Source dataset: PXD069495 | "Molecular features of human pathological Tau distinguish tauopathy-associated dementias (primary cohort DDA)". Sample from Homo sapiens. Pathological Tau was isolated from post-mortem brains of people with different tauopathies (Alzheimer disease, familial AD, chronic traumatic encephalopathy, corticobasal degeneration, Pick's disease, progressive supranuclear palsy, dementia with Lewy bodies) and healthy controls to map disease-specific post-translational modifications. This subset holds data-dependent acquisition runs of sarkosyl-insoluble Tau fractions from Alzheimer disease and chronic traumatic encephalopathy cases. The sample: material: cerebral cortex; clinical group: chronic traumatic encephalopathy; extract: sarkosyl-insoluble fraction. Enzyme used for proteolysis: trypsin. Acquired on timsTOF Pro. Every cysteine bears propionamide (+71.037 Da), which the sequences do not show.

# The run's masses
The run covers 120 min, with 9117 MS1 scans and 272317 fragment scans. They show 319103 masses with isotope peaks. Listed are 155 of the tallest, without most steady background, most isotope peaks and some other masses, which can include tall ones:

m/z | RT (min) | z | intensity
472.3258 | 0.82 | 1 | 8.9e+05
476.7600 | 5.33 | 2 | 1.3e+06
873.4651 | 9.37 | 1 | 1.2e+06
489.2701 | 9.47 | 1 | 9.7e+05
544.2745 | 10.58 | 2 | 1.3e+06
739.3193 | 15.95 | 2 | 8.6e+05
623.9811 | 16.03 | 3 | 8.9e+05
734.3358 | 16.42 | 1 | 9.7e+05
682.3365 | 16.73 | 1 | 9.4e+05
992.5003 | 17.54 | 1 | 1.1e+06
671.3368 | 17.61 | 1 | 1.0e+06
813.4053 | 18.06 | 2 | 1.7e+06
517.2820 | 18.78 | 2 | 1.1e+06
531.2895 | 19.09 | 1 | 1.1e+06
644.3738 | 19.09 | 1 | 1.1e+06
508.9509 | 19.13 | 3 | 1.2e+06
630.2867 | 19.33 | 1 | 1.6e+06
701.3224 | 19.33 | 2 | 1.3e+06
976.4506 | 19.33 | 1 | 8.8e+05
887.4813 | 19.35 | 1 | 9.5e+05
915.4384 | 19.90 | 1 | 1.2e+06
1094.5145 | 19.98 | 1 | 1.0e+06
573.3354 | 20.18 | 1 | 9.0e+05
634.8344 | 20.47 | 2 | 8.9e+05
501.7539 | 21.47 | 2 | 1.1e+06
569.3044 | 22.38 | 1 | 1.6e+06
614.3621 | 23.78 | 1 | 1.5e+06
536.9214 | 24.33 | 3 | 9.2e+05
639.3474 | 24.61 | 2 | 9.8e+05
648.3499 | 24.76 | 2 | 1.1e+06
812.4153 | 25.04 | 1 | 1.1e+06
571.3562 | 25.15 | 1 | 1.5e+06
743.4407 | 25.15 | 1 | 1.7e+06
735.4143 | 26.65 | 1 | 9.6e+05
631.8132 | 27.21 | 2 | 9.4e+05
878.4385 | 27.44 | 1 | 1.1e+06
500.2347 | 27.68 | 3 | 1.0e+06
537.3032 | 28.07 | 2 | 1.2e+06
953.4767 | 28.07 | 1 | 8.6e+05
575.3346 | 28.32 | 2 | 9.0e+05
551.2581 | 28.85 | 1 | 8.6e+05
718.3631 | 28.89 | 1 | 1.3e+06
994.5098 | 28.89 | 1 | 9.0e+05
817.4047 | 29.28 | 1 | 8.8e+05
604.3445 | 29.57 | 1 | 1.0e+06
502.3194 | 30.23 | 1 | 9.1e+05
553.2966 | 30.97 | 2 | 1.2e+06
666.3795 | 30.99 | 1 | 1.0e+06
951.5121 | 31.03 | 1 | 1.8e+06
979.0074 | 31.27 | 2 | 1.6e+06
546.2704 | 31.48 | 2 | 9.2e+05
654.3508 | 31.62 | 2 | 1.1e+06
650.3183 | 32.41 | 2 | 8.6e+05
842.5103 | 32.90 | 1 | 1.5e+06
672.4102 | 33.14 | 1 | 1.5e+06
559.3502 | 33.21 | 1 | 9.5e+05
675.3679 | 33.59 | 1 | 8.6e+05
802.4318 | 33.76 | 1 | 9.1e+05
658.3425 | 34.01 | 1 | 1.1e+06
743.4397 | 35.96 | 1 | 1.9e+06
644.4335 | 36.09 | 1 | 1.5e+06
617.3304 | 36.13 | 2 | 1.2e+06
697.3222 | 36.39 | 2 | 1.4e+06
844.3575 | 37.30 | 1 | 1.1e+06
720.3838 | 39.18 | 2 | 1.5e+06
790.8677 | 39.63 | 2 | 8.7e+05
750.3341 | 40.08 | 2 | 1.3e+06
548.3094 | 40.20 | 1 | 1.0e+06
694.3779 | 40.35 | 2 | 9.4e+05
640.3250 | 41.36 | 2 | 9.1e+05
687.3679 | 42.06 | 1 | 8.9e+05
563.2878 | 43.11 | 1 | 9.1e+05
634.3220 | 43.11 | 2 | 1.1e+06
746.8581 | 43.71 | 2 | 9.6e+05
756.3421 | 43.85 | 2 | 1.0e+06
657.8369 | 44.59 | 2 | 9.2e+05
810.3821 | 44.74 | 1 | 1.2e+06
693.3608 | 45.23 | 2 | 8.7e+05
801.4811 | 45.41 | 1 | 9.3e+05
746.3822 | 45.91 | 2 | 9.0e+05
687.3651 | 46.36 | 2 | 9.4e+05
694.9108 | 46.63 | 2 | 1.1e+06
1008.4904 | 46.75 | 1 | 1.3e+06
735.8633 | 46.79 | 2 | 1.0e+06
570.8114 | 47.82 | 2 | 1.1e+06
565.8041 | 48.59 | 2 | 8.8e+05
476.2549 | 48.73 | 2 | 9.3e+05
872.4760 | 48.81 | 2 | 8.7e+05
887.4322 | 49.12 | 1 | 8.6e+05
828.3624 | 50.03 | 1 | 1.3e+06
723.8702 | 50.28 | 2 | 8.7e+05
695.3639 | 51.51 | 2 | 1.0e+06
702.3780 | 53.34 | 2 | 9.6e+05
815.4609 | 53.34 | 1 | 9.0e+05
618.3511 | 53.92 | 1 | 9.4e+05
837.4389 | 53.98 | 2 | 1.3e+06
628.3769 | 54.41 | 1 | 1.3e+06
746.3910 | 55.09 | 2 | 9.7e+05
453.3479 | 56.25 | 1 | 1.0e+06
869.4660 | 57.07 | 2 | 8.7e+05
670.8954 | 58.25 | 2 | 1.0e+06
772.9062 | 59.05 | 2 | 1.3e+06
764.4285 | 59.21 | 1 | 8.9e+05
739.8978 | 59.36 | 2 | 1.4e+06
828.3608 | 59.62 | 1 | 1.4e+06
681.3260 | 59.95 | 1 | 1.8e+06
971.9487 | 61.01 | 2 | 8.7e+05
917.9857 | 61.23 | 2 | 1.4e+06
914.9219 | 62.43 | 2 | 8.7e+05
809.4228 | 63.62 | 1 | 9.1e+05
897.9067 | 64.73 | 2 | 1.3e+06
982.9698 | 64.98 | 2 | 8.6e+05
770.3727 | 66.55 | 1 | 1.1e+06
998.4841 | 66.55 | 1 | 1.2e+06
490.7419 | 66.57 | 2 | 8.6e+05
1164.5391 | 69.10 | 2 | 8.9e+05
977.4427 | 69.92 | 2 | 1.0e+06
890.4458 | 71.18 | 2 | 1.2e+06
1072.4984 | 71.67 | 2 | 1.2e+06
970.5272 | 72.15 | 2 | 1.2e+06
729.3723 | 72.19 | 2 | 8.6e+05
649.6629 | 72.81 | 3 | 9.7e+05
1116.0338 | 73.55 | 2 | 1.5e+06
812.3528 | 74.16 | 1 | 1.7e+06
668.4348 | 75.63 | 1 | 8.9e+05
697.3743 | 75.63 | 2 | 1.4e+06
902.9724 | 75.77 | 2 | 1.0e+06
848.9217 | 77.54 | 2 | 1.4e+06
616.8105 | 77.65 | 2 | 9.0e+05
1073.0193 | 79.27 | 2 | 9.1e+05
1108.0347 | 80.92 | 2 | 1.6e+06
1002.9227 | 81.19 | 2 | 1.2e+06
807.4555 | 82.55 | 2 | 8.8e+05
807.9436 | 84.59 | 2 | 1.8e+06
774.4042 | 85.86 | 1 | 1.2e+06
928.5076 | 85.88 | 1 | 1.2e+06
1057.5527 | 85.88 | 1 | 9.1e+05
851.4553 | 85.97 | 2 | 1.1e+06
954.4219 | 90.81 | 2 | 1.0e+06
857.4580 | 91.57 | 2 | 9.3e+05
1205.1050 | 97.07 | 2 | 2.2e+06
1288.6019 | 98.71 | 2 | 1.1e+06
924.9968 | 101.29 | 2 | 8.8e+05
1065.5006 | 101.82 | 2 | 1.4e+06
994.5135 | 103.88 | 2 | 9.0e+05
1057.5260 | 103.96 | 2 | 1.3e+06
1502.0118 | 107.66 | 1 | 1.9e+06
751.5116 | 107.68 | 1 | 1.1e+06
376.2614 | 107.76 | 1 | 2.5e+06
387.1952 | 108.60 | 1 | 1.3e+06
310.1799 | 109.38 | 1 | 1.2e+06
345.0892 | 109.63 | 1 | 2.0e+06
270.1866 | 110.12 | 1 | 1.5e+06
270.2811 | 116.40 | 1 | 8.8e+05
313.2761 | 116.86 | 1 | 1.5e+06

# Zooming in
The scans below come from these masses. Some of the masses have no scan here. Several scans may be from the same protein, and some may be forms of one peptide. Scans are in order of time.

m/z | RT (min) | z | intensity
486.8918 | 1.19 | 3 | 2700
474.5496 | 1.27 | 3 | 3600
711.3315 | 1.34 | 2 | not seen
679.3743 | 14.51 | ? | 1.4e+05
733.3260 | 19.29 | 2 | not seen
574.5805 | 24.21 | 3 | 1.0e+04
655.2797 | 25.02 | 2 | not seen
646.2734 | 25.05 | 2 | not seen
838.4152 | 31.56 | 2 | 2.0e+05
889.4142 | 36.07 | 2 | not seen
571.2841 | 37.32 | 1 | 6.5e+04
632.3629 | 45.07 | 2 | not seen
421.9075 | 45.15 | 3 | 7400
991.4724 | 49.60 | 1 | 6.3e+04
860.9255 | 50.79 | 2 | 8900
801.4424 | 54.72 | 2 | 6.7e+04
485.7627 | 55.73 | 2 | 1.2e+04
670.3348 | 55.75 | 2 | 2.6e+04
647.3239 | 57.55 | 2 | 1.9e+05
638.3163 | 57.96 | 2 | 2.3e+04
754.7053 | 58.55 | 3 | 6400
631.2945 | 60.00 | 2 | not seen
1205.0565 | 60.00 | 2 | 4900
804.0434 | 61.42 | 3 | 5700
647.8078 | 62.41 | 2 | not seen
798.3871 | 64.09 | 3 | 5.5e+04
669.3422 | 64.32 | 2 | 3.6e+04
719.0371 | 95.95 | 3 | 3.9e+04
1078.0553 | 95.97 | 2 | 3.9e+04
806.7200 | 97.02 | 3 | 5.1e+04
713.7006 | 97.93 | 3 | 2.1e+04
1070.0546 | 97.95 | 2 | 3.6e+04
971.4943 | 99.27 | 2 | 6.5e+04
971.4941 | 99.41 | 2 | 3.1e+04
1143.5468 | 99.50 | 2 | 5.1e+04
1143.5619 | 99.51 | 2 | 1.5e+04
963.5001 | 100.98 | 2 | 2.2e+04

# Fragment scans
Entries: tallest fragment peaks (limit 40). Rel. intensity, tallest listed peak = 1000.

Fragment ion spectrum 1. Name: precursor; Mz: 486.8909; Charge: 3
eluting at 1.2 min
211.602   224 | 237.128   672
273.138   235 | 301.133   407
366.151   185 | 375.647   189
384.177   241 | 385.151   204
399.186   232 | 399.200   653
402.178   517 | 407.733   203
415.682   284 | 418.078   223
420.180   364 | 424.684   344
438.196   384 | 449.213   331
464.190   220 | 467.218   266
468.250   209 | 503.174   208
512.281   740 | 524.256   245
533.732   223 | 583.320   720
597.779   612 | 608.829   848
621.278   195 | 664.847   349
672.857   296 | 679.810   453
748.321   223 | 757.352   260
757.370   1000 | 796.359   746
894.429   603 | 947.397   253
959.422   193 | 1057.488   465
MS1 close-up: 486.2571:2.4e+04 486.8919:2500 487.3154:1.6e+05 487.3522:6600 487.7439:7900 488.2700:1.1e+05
Peak assignments: a2 = 237.128 | y3 = 399.200 | b3 = 402.178 | y4 = 512.281 | y5 = 583.320 | y9 2+ = 597.779 | y6 = 757.370 | y7 = 894.429 | b7 = 947.397 | y8 = 1057.488
Match: TYHYHCALHDK, probability 0.99
From: PHD finger protein 6 (PHF6, Q8IWS0)

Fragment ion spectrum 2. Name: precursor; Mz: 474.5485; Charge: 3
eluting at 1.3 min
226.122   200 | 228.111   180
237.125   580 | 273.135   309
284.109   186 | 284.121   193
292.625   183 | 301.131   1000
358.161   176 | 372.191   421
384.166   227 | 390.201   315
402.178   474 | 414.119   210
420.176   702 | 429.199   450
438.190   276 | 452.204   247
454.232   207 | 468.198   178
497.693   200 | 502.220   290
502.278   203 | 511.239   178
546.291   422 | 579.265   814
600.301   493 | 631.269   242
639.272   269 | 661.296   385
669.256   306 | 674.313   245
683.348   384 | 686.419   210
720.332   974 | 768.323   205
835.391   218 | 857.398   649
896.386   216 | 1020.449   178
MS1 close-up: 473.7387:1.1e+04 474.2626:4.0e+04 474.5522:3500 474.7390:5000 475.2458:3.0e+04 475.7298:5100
Peak assignments: a2 = 237.125 | int. YH-CO = 273.135 | int. YH = 301.131 | y3-H2O = 372.191 | b3-H2O = 384.166 | y3 = 390.201 | b3 = 402.178 | y7 2+ = 429.199 | int. HYH = 438.190 | y8-NH3 2+ = 502.220 | y5 = 546.291 | y9 2+ = 579.265 | y6 = 720.332 | y7 = 857.398 | y8 = 1020.449
Match: TYHYHCGVQDK, probability 0.99
From: PHD finger protein 6 (PHF6, Q8IWS0)

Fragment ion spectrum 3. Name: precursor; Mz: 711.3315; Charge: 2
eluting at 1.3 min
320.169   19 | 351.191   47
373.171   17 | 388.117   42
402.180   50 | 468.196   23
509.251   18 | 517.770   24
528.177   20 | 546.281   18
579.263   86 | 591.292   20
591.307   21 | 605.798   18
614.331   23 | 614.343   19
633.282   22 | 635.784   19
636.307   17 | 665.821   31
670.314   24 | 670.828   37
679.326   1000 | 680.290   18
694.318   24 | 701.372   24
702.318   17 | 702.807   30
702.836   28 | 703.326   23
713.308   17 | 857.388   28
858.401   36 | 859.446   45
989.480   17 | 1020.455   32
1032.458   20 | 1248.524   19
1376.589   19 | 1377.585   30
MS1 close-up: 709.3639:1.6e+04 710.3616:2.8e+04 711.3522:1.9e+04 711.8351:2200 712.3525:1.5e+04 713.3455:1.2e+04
Same neutral mass as scan 2, in a different charge state and at about the same time. The peaks in common include that scan's b3, y5, y7, y8 and y9 2+.
Peak assignments: y3-NH3 = 373.171 | b3 = 402.180 | y5 = 546.281 | y9 2+ = 579.263 | precursor-H2O 2+ = 702.318 | precursor-NH3 2+ = 702.807 | y7 = 857.388 | y8 = 1020.455
Match: TYHYHCGVQDK, probability 0.90
From: PHD finger protein 6 (PHF6, Q8IWS0)

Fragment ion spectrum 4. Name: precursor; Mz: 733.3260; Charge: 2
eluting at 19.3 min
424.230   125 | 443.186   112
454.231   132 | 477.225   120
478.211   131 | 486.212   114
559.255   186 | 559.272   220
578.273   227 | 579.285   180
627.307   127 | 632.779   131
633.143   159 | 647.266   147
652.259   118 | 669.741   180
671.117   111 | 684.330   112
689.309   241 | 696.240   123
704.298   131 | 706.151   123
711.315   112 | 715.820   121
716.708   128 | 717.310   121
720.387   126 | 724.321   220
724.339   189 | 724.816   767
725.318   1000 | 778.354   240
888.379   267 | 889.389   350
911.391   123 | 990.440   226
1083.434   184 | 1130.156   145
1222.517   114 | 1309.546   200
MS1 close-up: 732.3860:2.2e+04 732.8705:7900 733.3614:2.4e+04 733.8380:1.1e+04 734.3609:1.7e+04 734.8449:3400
Peak assignments: y3 = 477.225 | b8-H2O 2+ = 486.212 | b4 = 559.255 | y4 = 578.273 | y5-H2O = 689.309 | precursor-H2O 2+ = 724.321 | precursor-NH3 2+ = 724.816 | precursor-NH3 2+ iso1 = 725.318 | y6 = 778.354 | b7 = 888.379 | y7-H2O = 889.389 | y9 = 1222.517 | y10 = 1309.546
Match: RSWEEAETQCR, probability 0.99
From: Brevican core protein (BCAN, Q96GW7)

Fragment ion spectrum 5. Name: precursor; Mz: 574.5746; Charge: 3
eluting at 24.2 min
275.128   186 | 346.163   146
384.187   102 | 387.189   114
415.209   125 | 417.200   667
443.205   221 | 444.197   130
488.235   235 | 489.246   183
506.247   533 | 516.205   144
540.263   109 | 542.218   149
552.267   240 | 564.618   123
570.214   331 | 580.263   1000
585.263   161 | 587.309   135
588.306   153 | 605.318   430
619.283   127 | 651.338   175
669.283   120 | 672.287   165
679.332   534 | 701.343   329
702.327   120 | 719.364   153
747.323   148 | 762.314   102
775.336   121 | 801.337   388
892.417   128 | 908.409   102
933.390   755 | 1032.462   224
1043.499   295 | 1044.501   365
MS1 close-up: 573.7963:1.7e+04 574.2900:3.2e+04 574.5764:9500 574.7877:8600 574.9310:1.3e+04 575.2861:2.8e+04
Peak assignments: y4 = 489.246 | y10 2+ = 585.263 | y11 2+ = 672.287 | y6 = 747.323 | y8 = 933.390 | y9 = 1032.462
Match: CGFCHVGEEENEAR, probability 0.90
From: PHD finger protein 6 (PHF6, Q8IWS0)

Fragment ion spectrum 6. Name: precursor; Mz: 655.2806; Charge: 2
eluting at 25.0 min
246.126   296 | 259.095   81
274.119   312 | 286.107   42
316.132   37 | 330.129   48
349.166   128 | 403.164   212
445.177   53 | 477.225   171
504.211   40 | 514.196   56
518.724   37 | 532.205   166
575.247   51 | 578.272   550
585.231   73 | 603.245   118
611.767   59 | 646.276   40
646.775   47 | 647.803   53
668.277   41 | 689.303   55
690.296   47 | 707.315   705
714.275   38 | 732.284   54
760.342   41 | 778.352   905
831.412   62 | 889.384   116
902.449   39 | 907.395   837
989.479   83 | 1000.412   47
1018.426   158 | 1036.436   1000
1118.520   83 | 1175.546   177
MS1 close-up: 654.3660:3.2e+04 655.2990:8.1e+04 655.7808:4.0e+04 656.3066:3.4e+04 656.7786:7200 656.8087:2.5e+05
Against scan 4, this peptide measures about 156.09 Da lighter. Recurring here: scan 4's y3, y4 and y6. Shifted by that mass: that scan's b4 to 403.164 (b3 here), b7 to 732.284 (b6 here).
Peak assignments: a2 = 246.126 | int. EE = 259.095 | b2 = 274.119 | int. WE = 316.132 | int. EEA = 330.129 | y2 = 349.166 | b3 = 403.164 | y3 = 477.225 | a4 = 504.211 | b4-H2O = 514.196 | y8 2+ = 518.724 | b4 = 532.205 | a5 = 575.247 | y4 = 578.272 | b5-H2O = 585.231 | b5 = 603.245 | y9 2+ = 611.767 | precursor-H2O 2+ = 646.276 | precursor-H2O 2+ iso1 = 646.775 | y5-H2O = 689.303 | y5-NH3 = 690.296 | y5 = 707.315 | b6-H2O = 714.275 | b6 = 732.284 | y6-H2O = 760.342 | y6 = 778.352 | y7-H2O = 889.384 | y7 = 907.395 | y8-H2O = 1018.426 | y8 = 1036.436
Match: SWEEAETQCR, probability 0.99
From: Brevican core protein (BCAN, Q96GW7)

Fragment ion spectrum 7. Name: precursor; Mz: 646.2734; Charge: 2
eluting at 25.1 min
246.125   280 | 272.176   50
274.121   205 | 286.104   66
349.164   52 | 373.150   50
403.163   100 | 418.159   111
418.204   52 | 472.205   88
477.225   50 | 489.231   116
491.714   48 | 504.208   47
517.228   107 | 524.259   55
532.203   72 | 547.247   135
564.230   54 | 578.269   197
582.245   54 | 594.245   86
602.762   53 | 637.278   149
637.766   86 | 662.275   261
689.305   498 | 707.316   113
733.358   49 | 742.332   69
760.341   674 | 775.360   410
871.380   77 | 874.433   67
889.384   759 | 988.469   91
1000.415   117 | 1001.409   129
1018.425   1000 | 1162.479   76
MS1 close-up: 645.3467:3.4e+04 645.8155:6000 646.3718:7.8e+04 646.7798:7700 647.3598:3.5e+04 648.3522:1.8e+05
Compared with scan 6, the neutral mass is about 18.01 Da lighter. The peaks in common include that scan's b2, b3, b4, y2, y3 and y4. Moved by the same mass, divided by the ion's charge: scan 6's y5 to 689.305, y6 to 760.341, y7 to 889.384, y8 to 1018.425, y9 2+ to 602.762.
Peak assignments: a2 = 246.125 | b2 = 274.121 | y2 = 349.164 | b3 = 403.163 | y3 = 477.225 | a4 = 504.208 | b4 = 532.203 | y4 = 578.269 | y9-NH3 2+ = 594.245 | y9 2+ = 602.762 | precursor-H2O 2+ = 637.278 | precursor-NH3 2+ = 637.766 | y5 = 689.305 | y6-H2O = 742.332 | y6 = 760.341 | y7-H2O = 871.380 | y7 = 889.384 | y8-H2O = 1000.415 | y8-NH3 = 1001.409 | y8 = 1018.425
Match: SWEEAE(-18.01)TQCR, probability 0.85; or anything else, probability 0.15
From: Brevican core protein (BCAN, Q96GW7)

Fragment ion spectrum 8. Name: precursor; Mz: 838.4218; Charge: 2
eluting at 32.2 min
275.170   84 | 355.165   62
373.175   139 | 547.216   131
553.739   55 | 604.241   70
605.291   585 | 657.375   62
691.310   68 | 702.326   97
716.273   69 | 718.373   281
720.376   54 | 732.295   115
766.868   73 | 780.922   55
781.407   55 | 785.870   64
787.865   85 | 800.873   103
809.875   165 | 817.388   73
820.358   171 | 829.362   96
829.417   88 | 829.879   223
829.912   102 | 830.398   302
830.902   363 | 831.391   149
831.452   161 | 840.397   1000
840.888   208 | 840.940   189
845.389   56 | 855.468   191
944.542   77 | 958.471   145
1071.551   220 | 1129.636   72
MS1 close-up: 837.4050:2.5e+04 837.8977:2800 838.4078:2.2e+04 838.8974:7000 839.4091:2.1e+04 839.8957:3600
Peak assignments: y2 = 275.170 | b3-H2O = 355.165 | b3 = 373.175 | b4 = 547.216 | b5 = 604.241 | y5 = 605.291 | y6 = 718.373 | b6 = 732.295 | a7 = 817.388 | precursor-H2O 2+ = 829.417 | precursor-NH3 2+ = 829.912 | y7 = 831.452 | b7 = 845.389 | y8 = 944.542 | b8 = 958.471 | b9 = 1071.551 | y10 = 1129.636
Match: DKECGQLLISENQK, probability 0.99
From: PHD finger protein 6 (PHF6, Q8IWS0)

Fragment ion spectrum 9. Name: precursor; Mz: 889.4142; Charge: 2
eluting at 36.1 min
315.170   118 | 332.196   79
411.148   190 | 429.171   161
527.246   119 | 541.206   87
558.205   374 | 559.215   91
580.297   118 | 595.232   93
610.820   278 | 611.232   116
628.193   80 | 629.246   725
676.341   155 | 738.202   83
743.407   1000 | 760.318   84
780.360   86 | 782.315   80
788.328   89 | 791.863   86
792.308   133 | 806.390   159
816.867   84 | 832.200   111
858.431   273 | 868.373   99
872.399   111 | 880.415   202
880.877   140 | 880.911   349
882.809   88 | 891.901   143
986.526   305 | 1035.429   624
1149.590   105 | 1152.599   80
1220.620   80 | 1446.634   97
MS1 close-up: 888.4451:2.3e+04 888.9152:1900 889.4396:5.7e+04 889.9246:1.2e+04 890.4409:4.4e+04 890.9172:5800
Peak assignments: b4 = 429.171 | b5 = 558.205 | y9 2+ = 610.820 | b6-H2O = 611.232 | b6 = 629.246 | b7 = 792.308 | precursor-H2O 2+ = 880.415 | precursor-NH3 2+ = 880.911 | y7 = 986.526 | y8 = 1149.590 | y9 = 1220.620
Match: NAENEAYFKSWYQK, probability 0.90
From: Phosphatidylinositol 3-kinase C2 domain-containing subunit gamma (PIK3C2G, O75747)

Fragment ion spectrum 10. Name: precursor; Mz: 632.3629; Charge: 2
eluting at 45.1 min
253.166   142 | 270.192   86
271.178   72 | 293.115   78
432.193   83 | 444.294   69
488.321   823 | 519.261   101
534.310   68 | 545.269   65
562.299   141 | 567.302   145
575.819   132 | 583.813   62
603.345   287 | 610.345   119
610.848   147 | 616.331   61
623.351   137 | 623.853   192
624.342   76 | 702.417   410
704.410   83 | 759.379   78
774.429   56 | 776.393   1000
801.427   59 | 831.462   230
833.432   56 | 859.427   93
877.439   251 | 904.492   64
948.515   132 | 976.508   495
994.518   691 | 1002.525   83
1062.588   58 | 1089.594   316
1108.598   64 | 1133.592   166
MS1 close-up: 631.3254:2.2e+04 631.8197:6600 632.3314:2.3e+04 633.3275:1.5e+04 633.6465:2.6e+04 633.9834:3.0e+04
Peak assignments: b2-NH3 = 253.166 | b2 = 270.192 | y2-NH3 = 271.178 | int. YE = 293.115 | y4 = 488.321 | b4-NH3 = 545.269 | b4 = 562.299 | y9-NH3 2+ = 567.302 | y9 2+ = 575.819 | y5 = 603.345 | precursor-H2O 2+ = 623.351 | precursor-H2O 2+ iso1 = 623.853 | y6 = 702.417 | b6 = 776.393 | y7 = 831.462 | b7-H2O = 859.427 | b7 = 877.439 | a8 = 948.515 | b8 = 976.508 | y8 = 994.518 | b9 = 1089.594 | y9-NH3 = 1133.592
Match: LRYEVDTVLR, probability 0.99
From: Brevican core protein (BCAN, Q96GW7)

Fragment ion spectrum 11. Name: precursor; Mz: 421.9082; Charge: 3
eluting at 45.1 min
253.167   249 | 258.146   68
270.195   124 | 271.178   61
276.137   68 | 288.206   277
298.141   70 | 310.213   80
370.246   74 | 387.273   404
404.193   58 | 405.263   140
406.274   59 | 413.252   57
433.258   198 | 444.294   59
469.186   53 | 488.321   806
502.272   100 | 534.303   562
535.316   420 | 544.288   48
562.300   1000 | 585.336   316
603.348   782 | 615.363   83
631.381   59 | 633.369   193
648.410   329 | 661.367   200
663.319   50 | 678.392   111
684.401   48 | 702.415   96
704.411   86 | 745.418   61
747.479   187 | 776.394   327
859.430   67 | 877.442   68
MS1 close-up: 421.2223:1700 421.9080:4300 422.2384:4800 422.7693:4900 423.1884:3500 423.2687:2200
Same neutral mass as scan 10, in a different charge state and at about the same time. Recurring here: scan 10's b2, b4, b6, b7, y4, y5 and y6.
Peak assignments: b2-NH3 = 253.167 | b2 = 270.195 | y2-NH3 = 271.178 | y2 = 288.206 | y3-NH3 = 370.246 | y3 = 387.273 | a3 = 405.263 | b3 = 433.258 | y4 = 488.321 | a4 = 534.303 | b4-H2O = 544.288 | b4 = 562.300 | y5-H2O = 585.336 | y5 = 603.348 | a5 = 633.369 | b5 = 661.367 | y6-H2O = 684.401 | y6 = 702.415 | b6 = 776.394 | b7-H2O = 859.430 | b7 = 877.442
Match: LRYEVDTVLR, probability 0.99
From: Brevican core protein (BCAN, Q96GW7)

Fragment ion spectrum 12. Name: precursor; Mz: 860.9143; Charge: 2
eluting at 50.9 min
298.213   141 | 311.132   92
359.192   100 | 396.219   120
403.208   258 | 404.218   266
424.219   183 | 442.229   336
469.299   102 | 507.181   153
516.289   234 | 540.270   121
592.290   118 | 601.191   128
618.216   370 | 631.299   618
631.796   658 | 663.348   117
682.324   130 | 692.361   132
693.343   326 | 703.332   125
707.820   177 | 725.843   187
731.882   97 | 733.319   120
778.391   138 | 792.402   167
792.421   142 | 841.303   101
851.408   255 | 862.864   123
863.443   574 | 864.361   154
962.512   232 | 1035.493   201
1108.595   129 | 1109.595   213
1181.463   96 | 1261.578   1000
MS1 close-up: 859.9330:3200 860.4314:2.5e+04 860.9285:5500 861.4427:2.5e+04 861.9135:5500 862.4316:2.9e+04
Peak assignments: b4 = 359.192 | y3 = 403.208 | b5-H2O = 442.229 | y4 = 516.289 | y10 2+ = 631.299 | y10 2+ iso1 = 631.796 | y5 = 663.348 | y6 = 778.391 | y8 = 1035.493 | y10 = 1261.578
Match: ASISTPEEQDFINNR, probability 0.99
From: Brevican core protein (BCAN, Q96GW7)

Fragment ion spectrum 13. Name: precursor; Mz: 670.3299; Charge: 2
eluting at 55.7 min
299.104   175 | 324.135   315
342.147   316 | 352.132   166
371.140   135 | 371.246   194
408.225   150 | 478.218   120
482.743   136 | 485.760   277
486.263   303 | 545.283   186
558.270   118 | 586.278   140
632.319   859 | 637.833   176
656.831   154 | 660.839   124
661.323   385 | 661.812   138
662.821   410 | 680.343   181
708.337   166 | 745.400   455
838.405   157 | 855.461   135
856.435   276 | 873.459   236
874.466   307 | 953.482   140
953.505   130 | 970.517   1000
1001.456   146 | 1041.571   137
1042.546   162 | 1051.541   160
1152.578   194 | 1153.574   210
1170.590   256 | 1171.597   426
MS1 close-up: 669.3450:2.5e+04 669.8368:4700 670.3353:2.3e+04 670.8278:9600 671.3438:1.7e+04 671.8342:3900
Peak assignments: none
Match: unknown

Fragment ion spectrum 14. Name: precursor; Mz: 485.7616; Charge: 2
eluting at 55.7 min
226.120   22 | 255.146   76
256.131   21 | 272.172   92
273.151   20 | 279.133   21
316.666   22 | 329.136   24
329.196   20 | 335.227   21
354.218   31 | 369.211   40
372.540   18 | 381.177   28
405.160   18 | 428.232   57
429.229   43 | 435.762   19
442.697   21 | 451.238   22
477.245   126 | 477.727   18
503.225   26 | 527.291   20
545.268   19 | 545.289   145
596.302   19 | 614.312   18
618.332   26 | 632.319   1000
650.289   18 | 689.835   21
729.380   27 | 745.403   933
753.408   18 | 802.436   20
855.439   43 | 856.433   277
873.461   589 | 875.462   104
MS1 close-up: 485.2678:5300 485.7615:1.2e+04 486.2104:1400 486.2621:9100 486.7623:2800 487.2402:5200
Peak assignments: b2 = 226.120 | y2-NH3 = 255.146 | y2 = 272.172 | y4 2+ = 273.151 | y5 2+ = 316.666 | y3-NH3 = 354.218 | y7-H2O 2+ = 428.232 | precursor-NH3 2+ = 477.245 | y4 = 545.289 | y5-H2O = 614.312 | y5 = 632.319 | y6 = 745.403 | y7-H2O = 855.439 | y7-NH3 = 856.433 | y7 = 873.461
Match: PQISCVPR, probability 0.99
From: Brevican core protein (BCAN, Q96GW7)

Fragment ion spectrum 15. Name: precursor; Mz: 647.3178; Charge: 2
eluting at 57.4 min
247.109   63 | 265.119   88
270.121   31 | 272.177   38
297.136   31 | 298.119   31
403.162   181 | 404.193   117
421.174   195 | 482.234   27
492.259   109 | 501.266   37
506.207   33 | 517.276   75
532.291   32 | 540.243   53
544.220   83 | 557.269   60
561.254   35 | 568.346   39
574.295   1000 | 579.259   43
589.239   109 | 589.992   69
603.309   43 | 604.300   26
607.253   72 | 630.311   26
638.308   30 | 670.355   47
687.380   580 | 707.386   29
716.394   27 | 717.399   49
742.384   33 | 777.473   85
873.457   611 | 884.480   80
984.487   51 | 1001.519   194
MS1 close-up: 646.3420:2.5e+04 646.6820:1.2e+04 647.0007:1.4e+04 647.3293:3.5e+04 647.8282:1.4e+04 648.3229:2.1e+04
Peak assignments: a2 = 265.119 | b3-H2O = 403.162 | y3 = 404.193 | b3 = 421.174 | y8-H2O 2+ = 492.259 | y8 2+ = 501.266 | y4 = 517.276 | y5-NH3 = 557.269 | y5 = 574.295 | a4 = 579.259 | b4-H2O = 589.239 | b4 = 607.253 | precursor-H2O 2+ = 638.308 | y6-NH3 = 670.355 | y6 = 687.380 | y7 = 873.457 | y8-NH3 = 984.487 | y8 = 1001.519
Match: EYQWIGLNDR, probability 0.99
From: Brevican core protein (BCAN, Q96GW7)

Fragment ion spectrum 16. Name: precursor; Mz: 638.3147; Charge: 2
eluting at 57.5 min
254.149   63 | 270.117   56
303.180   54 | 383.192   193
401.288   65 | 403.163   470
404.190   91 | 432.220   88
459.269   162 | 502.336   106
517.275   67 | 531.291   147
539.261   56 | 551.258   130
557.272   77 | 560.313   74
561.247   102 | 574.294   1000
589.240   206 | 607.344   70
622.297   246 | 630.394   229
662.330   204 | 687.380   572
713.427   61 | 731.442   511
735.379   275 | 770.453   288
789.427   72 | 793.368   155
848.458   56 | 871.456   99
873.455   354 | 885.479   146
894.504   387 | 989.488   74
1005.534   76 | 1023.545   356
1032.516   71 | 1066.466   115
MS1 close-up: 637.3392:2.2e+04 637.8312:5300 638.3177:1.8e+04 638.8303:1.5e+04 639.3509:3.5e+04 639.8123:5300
Against scan 15, the neutral mass is about 18.01 Da lighter. The peaks in common include scan 15's y3, y4, y5, y6 and y7. Moved by the same mass: that scan's b3 to 403.163, b4 to 589.240.
Peak assignments: b3 = 403.163 | y3 = 404.190 | y4 = 517.275 | y5-NH3 = 557.272 | a4 = 561.247 | y5 = 574.294 | b4 = 589.240 | y6 = 687.380 | y7 = 873.455
Match: (-18.01)-EYQWIGLNDR, probability 0.75; or anything else, probability 0.25
From: Brevican core protein (BCAN, Q96GW7), if the peptide is right

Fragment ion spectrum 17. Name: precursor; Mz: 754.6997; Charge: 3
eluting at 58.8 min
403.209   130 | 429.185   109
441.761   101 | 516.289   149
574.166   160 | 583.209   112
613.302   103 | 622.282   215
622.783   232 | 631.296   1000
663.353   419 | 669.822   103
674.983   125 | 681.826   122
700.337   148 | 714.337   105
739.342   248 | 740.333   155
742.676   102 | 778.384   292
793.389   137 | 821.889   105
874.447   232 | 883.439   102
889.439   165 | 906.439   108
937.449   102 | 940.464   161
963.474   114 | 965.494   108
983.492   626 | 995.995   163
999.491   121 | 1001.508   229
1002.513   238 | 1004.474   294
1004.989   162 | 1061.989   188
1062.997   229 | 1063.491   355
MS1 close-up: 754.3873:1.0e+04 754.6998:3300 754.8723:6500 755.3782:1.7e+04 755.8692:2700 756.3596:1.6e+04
Against scan 12, the neutral mass is about 541.26 Da heavier. The peaks in common include scan 12's y3, y4, y5, y6 and y10 2+.
Peak assignments: y3 = 403.209 | b4 = 429.185 | y4 = 516.289 | b6 = 613.302 | y10-H2O 2+ = 622.282 | y10-NH3 2+ = 622.783 | y10 2+ = 631.296 | y5 = 663.353 | b13-H2O 2+ = 669.822 | y11 2+ = 681.826 | b7 = 700.337 | y6 = 778.384 | y7 = 906.439 | b10-H2O = 983.492 | b10 = 1001.508 | b10 iso1 = 1002.513
Match: YGAHLASISTPEEQDFINNR, probability 0.99
From: Brevican core protein (BCAN, Q96GW7)

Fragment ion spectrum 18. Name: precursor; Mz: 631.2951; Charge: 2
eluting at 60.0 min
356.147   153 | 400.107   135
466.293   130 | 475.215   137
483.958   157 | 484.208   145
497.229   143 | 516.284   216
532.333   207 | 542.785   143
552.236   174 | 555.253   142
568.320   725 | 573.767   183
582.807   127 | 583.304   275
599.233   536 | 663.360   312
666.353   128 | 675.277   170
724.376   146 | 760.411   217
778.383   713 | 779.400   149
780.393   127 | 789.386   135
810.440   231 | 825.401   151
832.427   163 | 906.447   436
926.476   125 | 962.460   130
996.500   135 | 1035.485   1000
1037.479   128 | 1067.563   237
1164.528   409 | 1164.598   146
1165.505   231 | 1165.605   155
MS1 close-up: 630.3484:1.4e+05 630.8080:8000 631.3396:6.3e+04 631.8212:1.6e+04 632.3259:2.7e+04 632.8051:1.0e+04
Compared with scan 12, this peptide measures about 459.24 Da lighter. Shared peaks include that scan's y4, y5, y6 and y8.
Peak assignments: b3 = 356.147 | b4 = 484.208 | y4 = 516.284 | y9-H2O 2+ = 573.767 | b5 = 599.233 | y5 = 663.360 | y6 = 778.383 | y7 = 906.447 | y8 = 1035.485 | y9 = 1164.528
Match: PEEQDFINNR, probability 0.99
From: Brevican core protein (BCAN, Q96GW7)

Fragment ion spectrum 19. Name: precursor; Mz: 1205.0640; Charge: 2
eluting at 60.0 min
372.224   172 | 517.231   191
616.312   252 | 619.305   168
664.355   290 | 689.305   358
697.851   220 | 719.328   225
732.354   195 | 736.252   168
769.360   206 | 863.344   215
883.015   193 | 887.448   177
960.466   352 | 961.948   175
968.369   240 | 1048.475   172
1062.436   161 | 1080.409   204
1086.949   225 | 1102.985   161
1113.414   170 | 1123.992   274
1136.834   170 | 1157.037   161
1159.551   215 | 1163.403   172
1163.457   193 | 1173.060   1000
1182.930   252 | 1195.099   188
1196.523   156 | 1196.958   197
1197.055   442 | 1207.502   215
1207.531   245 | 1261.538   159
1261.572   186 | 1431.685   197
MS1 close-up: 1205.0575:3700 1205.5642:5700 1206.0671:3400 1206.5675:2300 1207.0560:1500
Peak assignments: b6 = 689.305 | b9 = 960.466 | precursor-CH4SO 2+ = 1173.060 | y10 = 1261.572
Match: M(+15.99)YGAHLASISTPEEQDFINNR, probability 0.40; or anything else, probability 0.60
From: Brevican core protein (BCAN, Q96GW7), if the peptide is right

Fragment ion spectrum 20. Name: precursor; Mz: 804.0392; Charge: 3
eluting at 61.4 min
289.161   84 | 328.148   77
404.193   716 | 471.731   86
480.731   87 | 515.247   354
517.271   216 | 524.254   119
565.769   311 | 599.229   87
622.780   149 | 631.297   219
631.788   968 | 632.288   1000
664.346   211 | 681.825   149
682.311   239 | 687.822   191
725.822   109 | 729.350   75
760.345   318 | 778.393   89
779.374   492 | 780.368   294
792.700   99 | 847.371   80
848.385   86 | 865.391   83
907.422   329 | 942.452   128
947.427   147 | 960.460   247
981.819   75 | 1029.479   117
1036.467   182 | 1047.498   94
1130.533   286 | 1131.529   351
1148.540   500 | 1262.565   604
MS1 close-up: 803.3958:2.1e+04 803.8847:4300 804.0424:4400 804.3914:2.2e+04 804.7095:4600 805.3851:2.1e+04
Peak assignments: y2 = 289.161 | int. TPE = 328.148 | y3 = 404.193 | b9-H2O 2+ = 471.731 | b9 2+ = 480.731 | b10-H2O 2+ = 515.247 | y4 = 517.271 | b10 2+ = 524.254 | b11-H2O 2+ = 565.769 | int. PEEQD = 599.229 | y10-H2O 2+ = 622.780 | y10 2+ = 631.788 | y10 2+ iso1 = 632.288 | y5 = 664.346 | y11 2+ = 682.311 | b13 2+ = 687.822 | y12 2+ = 725.822 | b7 = 760.345 | y6 = 779.374 | b8 = 847.371 | y7 = 907.422 | b9-H2O = 942.452 | b17 2+ = 947.427 | b9 = 960.460 | b10-H2O = 1029.479 | y8 = 1036.467 | b10 = 1047.498 | b11-H2O = 1130.533 | b11-H2O iso1 = 1131.529 | b11 = 1148.540 | y10 = 1262.565
Match: M(+15.99)YGAHLASISTPEEQDFIN(+0.98)NR, probability 0.70; or M(+15.99)YGAHLASISTPEEQDFINN(+0.98)R, probability 0.20; or MYGAH(+15.99)LASISTPEEQDFIN(+0.98)NR, probability 0.10
The fragments leave the site open.
From: Brevican core protein (BCAN, Q96GW7)

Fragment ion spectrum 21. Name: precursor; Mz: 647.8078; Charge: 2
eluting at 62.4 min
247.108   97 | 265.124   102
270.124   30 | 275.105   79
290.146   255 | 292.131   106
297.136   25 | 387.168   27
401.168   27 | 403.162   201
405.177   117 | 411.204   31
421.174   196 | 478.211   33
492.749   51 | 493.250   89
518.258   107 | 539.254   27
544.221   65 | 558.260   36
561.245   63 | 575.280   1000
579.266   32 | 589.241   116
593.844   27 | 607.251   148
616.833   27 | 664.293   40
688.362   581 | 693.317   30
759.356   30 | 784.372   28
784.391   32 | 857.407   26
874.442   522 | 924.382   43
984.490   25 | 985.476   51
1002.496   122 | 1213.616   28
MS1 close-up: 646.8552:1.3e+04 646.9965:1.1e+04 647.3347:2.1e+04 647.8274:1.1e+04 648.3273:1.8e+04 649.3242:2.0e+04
Against scan 15, the neutral mass is about 0.98 Da heavier. Recurring here: scan 15's b3 and b4. Shifted by that mass: that scan's y3 to 405.177, y4 to 518.258, y5 to 575.280, y6 to 688.362, y7 to 874.442.
Peak assignments: b2-H2O = 275.105 | y2 = 290.146 | int. YQ = 292.131 | int. GLN(+0.98)D = 401.168 | b3-H2O = 403.162 | y3 = 405.177 | b3 = 421.174 | int. YQW = 478.211 | y8-H2O 2+ = 492.749 | y4 = 518.258 | y5 = 575.280 | b4-H2O = 589.241 | b4 = 607.251 | y6 = 688.362 | y7 = 874.442 | y8-H2O = 984.490 | y8-NH3 = 985.476 | y8 = 1002.496
Match: EYQWIGLN(+0.98)DR, probability 0.99
From: Brevican core protein (BCAN, Q96GW7)

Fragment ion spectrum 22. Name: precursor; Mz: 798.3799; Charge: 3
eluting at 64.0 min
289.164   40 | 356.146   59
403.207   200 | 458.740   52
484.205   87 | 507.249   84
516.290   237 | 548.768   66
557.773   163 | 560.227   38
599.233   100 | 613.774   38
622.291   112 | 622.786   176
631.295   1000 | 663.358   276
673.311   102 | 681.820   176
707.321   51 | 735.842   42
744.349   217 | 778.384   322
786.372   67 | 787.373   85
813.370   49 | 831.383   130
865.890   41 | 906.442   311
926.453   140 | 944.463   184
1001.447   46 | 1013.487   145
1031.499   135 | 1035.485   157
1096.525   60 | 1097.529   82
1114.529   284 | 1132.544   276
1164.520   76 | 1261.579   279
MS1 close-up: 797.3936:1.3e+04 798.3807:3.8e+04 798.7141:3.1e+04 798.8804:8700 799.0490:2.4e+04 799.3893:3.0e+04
Against scan 17, this peptide measures about 131.04 Da heavier. Shared peaks include that scan's y3, y4, y5, y6, y7, y10 2+ and y11 2+. Moved by the same mass: that scan's b4 to 560.227 (b5 here), b6 to 744.349 (b7 here), b7 to 831.383 (b8 here), b10 to 1132.544 (b11 here).
Peak assignments: y2 = 289.164 | int. PEE = 356.146 | y3 = 403.207 | int. PEEQ = 484.205 | b10-H2O 2+ = 507.249 | y4 = 516.290 | b11-H2O 2+ = 557.773 | b5 = 560.227 | int. PEEQD = 599.233 | y10-H2O 2+ = 622.291 | y10-NH3 2+ = 622.786 | y10 2+ = 631.295 | y5 = 663.358 | b6 = 673.311 | y11 2+ = 681.820 | b7 = 744.349 | y6 = 778.384 | b8-H2O = 813.370 | b8 = 831.383 | b16 2+ = 865.890 | y7 = 906.442 | b9-H2O = 926.453 | b9 = 944.463 | b10-H2O = 1013.487 | b10 = 1031.499 | y8 = 1035.485 | b11-H2O = 1114.529 | b11 = 1132.544 | y9 = 1164.520 | y10 = 1261.579
Match: MYGAHLASISTPEEQDFINNR, probability 0.99
From: Brevican core protein (BCAN, Q96GW7)

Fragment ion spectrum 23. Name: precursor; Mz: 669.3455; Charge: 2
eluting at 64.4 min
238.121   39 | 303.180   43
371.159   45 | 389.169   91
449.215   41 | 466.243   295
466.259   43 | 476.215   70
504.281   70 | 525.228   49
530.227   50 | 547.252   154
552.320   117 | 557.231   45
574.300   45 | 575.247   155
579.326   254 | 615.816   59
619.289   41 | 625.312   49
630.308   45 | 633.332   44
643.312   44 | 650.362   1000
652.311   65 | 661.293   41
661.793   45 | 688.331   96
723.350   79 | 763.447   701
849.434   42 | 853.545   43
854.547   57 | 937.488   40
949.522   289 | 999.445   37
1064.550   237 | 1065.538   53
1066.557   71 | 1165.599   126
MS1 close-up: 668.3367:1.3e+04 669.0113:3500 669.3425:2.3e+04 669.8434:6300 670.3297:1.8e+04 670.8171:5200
Peak assignments: y2 = 303.180 | b4-H2O = 371.159 | b4 = 389.169 | y3-NH3 = 449.215 | y3 = 466.243 | a5 = 547.252 | b5-H2O = 557.231 | y9-H2O 2+ = 574.300 | b5 = 575.247 | y4 = 579.326 | y10-NH3 2+ = 625.312 | y5-NH3 = 633.332 | y5 = 650.362 | b6 = 688.331 | y6 = 763.447 | y7 = 949.522 | y8 = 1064.550 | y9 = 1165.599
Match: ATTDWIAIYQR, probability 0.99
From: cAMP-dependent protein kinase catalytic subunit alpha (PRKACA, P17612) (or a close relative)

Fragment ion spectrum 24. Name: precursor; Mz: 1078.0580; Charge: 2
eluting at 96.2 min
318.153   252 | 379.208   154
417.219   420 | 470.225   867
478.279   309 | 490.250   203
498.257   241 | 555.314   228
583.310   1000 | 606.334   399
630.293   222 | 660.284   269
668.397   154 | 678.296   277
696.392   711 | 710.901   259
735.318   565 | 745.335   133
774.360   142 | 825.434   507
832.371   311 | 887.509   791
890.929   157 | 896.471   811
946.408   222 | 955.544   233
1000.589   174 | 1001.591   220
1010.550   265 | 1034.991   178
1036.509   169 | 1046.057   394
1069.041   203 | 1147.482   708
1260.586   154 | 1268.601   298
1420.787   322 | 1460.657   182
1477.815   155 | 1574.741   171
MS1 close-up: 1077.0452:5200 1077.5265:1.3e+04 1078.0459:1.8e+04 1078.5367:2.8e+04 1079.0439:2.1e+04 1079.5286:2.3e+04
Peak assignments: b3 = 318.153 | y3 = 379.208 | b4 = 417.219 | y4 = 478.279 | y5 = 606.334 | b6-H2O = 660.284 | b6 = 678.296 | y13 2+ = 710.901 | b7 = 735.318 | b8 = 832.371 | y8 = 887.509 | y9 = 1000.589 | precursor-CH4SO 2+ = 1046.057 | precursor-H2O 2+ = 1069.041 | b12 = 1268.601 | y13 = 1420.787 | y14 = 1477.815
Match: M(+15.99)GLVSCGPPPELPLAQVFGR, probability 0.99
From: Brevican core protein (BCAN, Q96GW7)

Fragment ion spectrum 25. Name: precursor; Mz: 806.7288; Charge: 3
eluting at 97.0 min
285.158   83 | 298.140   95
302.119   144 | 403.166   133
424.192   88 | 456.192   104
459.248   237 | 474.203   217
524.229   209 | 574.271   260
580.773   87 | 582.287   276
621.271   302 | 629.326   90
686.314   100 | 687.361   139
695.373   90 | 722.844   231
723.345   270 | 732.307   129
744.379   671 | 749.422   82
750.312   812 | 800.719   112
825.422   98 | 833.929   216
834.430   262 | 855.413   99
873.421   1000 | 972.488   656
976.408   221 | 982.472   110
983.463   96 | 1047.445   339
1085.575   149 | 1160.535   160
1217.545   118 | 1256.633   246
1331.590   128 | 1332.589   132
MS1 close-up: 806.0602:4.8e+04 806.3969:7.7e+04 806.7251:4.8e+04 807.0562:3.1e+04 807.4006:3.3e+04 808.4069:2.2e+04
Peak assignments: b3-H2O = 298.140 | b5-H2O = 524.229 | b9 2+ = 580.773 | b12 2+ = 723.345 | b9 = 1160.535 | b10 = 1217.545 | y10 = 1256.633 | b11 = 1332.589
Match: SVEEPREFWGDIAKEFYWK at M+2, probability 0.60; or anything else, probability 0.40
From: Acetyl-coenzyme A synthetase, cytoplasmic (ACSS2, Q9NR19), if the peptide is right

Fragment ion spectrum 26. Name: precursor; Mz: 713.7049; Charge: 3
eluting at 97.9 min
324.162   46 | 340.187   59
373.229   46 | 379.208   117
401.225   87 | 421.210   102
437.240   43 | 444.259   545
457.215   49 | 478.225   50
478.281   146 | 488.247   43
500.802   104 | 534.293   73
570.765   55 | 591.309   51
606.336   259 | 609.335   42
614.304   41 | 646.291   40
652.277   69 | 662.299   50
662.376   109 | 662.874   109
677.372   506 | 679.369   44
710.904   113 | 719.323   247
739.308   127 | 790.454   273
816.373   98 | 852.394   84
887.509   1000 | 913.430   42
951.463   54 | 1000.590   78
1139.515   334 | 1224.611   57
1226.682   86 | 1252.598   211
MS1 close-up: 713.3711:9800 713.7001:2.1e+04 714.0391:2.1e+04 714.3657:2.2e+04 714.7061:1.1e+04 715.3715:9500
Compared with scan 24, the neutral mass is about 16.01 Da lighter. Shared peaks include scan 24's y3, y4, y5, y8, y9 and y13 2+. Moved by the same mass: that scan's b6 to 662.299, b7 to 719.323, b8 to 816.373, b12 to 1252.598.
Peak assignments: int. PEL = 340.187 | a4 = 373.229 | y3 = 379.208 | b4 = 401.225 | int. PPPE = 421.210 | int. PPEL = 437.240 | y8 2+ = 444.259 | y4 = 478.281 | b5 = 488.247 | y9 2+ = 500.802 | int. PPPEL = 534.293 | y5 = 606.336 | b6 = 662.299 | y12 2+ = 662.376 | y12 2+ iso1 = 662.874 | y6 = 677.372 | y13 2+ = 710.904 | b7 = 719.323 | y7 = 790.454 | b8 = 816.373 | y8 = 887.509 | b9 = 913.430 | y9 = 1000.590 | b11 = 1139.515 | a12 = 1224.611 | y11 = 1226.682 | b12 = 1252.598
Match: MGLVSCGPPPELPLAQVFGR, probability 0.99
From: Brevican core protein (BCAN, Q96GW7)

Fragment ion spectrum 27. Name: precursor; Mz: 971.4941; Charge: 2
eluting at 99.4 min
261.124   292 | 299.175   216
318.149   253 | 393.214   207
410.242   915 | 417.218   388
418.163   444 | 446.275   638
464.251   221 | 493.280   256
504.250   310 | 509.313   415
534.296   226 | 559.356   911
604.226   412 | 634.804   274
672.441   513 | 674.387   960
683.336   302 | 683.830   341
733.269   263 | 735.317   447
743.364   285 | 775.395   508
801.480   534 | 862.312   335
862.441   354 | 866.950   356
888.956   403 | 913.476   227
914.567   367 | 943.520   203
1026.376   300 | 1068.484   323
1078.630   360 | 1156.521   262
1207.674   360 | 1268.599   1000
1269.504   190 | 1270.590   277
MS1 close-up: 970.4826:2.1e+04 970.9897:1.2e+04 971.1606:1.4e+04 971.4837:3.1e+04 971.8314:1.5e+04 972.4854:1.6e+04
Compared with scan 24, the neutral mass is about 213.13 Da lighter. Recurring here: scan 24's b3, b4, b7 and b12. Shifted by that mass: scan 24's y5 to 393.214 (y3 here), y8 to 674.387 (y6 here), y13 to 1207.674 (y11 here).
Peak assignments: b3 = 318.149 | y3 = 393.214 | int. PLAQ = 410.242 | b4 = 417.218 | y4 = 464.251 | b5 = 504.250 | int. PLAQV = 509.313 | int. PPPEL = 534.296 | y6 = 674.387 | b7 = 735.317 | y11 = 1207.674 | b12 = 1268.599
Match: M(+15.99)GLVSCGPPPELPLAQVF, probability 0.90
From: Brevican core protein (BCAN, Q96GW7)

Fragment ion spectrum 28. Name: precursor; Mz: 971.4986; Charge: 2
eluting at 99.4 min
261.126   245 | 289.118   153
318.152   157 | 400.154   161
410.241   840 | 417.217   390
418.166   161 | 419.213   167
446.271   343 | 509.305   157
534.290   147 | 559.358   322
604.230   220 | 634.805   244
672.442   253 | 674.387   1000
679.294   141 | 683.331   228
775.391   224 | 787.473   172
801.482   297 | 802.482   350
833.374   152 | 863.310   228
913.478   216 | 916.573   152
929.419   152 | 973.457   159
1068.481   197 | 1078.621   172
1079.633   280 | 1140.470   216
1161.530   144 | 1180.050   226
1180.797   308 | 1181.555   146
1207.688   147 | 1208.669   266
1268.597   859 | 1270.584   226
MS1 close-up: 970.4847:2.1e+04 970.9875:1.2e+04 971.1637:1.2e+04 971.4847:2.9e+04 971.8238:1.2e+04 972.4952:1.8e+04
The same precursor as scan 27 and at about the same time. Shared peaks include scan 27's b3, b4, b12, y6 and y11.
Peak assignments: b3 = 318.152 | int. PLAQ = 410.241 | b4 = 417.217 | int. PLAQV = 509.305 | int. PPPEL = 534.290 | y6 = 674.387 | y7 = 787.473 | b9 = 929.419 | y11 = 1207.688 | b12 = 1268.597
Match: M(+15.99)GLVSCGPPPELPLAQVF, probability 0.90
From: Brevican core protein (BCAN, Q96GW7)

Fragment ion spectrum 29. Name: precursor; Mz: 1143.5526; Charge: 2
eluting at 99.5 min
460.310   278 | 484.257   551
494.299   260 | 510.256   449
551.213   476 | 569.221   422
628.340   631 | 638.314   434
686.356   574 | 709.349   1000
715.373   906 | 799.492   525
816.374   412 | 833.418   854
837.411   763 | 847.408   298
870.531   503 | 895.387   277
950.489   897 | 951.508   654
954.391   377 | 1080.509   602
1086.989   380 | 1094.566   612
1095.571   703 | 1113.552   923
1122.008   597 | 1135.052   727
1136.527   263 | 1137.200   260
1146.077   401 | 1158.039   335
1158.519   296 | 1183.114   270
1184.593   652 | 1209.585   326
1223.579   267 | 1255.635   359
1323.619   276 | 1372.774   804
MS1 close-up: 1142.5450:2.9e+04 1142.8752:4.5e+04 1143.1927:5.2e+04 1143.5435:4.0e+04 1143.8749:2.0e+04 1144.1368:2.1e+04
Peak assignments: y4 = 460.310 | b4-H3PO4 = 484.257 | y7 = 799.492 | b7-H3PO4 = 816.374 | y8 = 870.531 | y17-NH3 2+ = 951.508 | precursor-H3PO4 2+ = 1094.566 | precursor-NH3 2+ = 1135.052 | y12 = 1372.774
Match: T(+79.97)WTLCGTPEYLAPEIILSK, probability 0.30; or TWT(+79.97)LCGTPEYLAPEIILSK, probability 0.30; or TWTLCGT(+79.97)PEYLAPEIILSK, probability 0.25
The fragments leave the site open.
From: cAMP-dependent protein kinase catalytic subunit alpha (PRKACA, P17612) (or a close relative)

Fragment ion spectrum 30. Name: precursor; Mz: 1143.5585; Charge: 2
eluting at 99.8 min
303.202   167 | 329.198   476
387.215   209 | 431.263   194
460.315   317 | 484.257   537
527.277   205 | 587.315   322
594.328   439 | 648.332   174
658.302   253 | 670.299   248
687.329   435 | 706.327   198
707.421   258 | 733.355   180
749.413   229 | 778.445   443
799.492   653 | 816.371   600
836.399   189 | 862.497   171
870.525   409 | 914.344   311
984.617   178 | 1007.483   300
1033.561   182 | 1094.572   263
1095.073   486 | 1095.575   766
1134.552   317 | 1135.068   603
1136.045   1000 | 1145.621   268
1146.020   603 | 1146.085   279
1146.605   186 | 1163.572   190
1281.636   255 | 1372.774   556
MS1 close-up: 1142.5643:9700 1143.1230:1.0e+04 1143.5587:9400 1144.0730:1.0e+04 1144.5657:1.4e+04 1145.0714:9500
Peak assignments: y4 = 460.315 | b4-H3PO4 = 484.257 | b5-H3PO4 = 658.302 | y7 = 799.492 | b7-H3PO4 = 816.371 | y8 = 870.525 | b7 = 914.344 | precursor-H3PO4 2+ = 1094.572 | precursor-H3PO4 2+ iso1 = 1095.073 | precursor-H3PO4 2+ iso2 = 1095.575 | precursor-H2O 2+ = 1134.552 | precursor-NH3 2+ = 1135.068 | y12 = 1372.774
Match: T(+79.97)WTLCGTPEYLAPEIILSK, probability 0.70; or TWT(+79.97)LCGTPEYLAPEIILSK, probability 0.20; or anything else, probability 0.10
The fragments leave the site open.
From: cAMP-dependent protein kinase catalytic subunit alpha (PRKACA, P17612) (or a close relative)

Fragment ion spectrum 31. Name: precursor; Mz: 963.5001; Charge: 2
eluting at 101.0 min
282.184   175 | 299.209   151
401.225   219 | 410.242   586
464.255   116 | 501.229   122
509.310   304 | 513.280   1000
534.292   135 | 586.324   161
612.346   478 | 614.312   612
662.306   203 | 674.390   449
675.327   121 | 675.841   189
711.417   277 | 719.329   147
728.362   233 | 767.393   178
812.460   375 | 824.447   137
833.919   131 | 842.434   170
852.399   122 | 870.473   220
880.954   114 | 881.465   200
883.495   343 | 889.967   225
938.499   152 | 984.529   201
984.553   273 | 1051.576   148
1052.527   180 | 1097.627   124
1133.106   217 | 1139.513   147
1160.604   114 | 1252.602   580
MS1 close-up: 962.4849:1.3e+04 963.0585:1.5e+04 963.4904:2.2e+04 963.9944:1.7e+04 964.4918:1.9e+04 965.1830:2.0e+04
Relative to scan 27, the neutral mass is about 15.99 Da lighter. Shared peaks include that scan's y4 and y6. Shifted by that mass: scan 27's b4 to 401.225, b7 to 719.329.
Peak assignments: b4 = 401.225 | y4 = 464.255 | b6 = 662.306 | y6 = 674.390 | b7 = 719.329
Match: MGLVSCGPPPELPLAQVF, probability 0.90
From: Brevican core protein (BCAN, Q96GW7)

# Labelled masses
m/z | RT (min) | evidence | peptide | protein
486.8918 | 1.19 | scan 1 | TYHYHCALHDK | PHF6
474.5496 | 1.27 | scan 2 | TYHYHCGVQDK | PHF6
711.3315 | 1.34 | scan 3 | TYHYHCGVQDK | PHF6
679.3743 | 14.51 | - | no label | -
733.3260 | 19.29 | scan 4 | RSWEEAETQCR | BCAN
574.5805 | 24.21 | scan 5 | CGFCHVGEEENEAR | PHF6
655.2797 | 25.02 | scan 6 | SWEEAETQCR | BCAN
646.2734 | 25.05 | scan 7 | SWEEAE(-18.01)TQCR | BCAN
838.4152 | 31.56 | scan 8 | DKECGQLLISENQK | PHF6
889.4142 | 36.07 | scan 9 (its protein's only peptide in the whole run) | NAENEAYFKSWYQK | PIK3C2G (rests on one peptide)
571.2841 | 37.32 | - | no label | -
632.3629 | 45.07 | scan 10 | LRYEVDTVLR | BCAN
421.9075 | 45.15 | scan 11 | LRYEVDTVLR | BCAN
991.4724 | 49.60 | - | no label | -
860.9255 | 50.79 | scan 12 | ASISTPEEQDFINNR | BCAN
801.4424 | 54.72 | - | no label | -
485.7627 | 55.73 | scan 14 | PQISCVPR | BCAN
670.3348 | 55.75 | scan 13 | no label | -
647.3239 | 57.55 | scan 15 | EYQWIGLNDR | BCAN
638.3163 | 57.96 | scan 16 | (-18.01)-EYQWIGLNDR (uncertain) | BCAN, if the peptide is right
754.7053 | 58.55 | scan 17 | YGAHLASISTPEEQDFINNR | BCAN
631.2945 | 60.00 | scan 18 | PEEQDFINNR | BCAN
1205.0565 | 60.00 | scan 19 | M(+15.99)YGAHLASISTPEEQDFINNR (only a guess) | BCAN, if the peptide is right
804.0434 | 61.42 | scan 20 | M(+15.99)YGAHLASISTPEEQDFIN(+0.98)NR (site uncertain) | BCAN
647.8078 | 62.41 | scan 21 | EYQWIGLN(+0.98)DR | BCAN
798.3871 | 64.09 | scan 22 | MYGAHLASISTPEEQDFINNR | BCAN
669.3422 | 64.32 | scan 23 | ATTDWIAIYQR | PRKACA (or a close relative)
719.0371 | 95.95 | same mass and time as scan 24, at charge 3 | M(+15.99)GLVSCGPPPELPLAQVFGR | BCAN
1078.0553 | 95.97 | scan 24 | M(+15.99)GLVSCGPPPELPLAQVFGR | BCAN
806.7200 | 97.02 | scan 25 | SVEEPREFWGDIAKEFYWK at M+2 (uncertain) | ACSS2, if the peptide is right
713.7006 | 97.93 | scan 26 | MGLVSCGPPPELPLAQVFGR | BCAN
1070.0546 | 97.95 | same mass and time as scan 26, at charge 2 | MGLVSCGPPPELPLAQVFGR | BCAN
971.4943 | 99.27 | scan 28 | M(+15.99)GLVSCGPPPELPLAQVF | BCAN
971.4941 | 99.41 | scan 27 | M(+15.99)GLVSCGPPPELPLAQVF | BCAN
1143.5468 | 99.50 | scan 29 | T(+79.97)WTLCGTPEYLAPEIILSK (site uncertain) | PRKACA (or a close relative)
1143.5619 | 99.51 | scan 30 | T(+79.97)WTLCGTPEYLAPEIILSK (site uncertain) | PRKACA (or a close relative)
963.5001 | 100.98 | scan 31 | MGLVSCGPPPELPLAQVF | BCAN

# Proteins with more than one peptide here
- Scans 1, 2, 3, 5 and 8: 4 peptides of PHD finger protein 6 (PHF6, Q8IWS0). These scans cover residues 25-38, 102-112, 212-225 and 300-310 of its 365 residues.
- Scans 4, 6, 7, 10, 11, 12, 14, 15, 17, 18, 20, 21, 22, 24, 26, 27, 28 and 31: 11 peptides of Brevican core protein (BCAN, Q96GW7). These scans cover residues 707-738, 741-750, 810-829, 832-841 and 867-874 of its 911 residues. Scans 16 and 19 may belong here too.
- Scans 23, 29 and 30: 2 peptides of cAMP-dependent protein kinase catalytic subunit alpha (PRKACA, P17612). These scans cover residues 196-214 and 299-309 of its 351 residues. Each could also come from a close relative.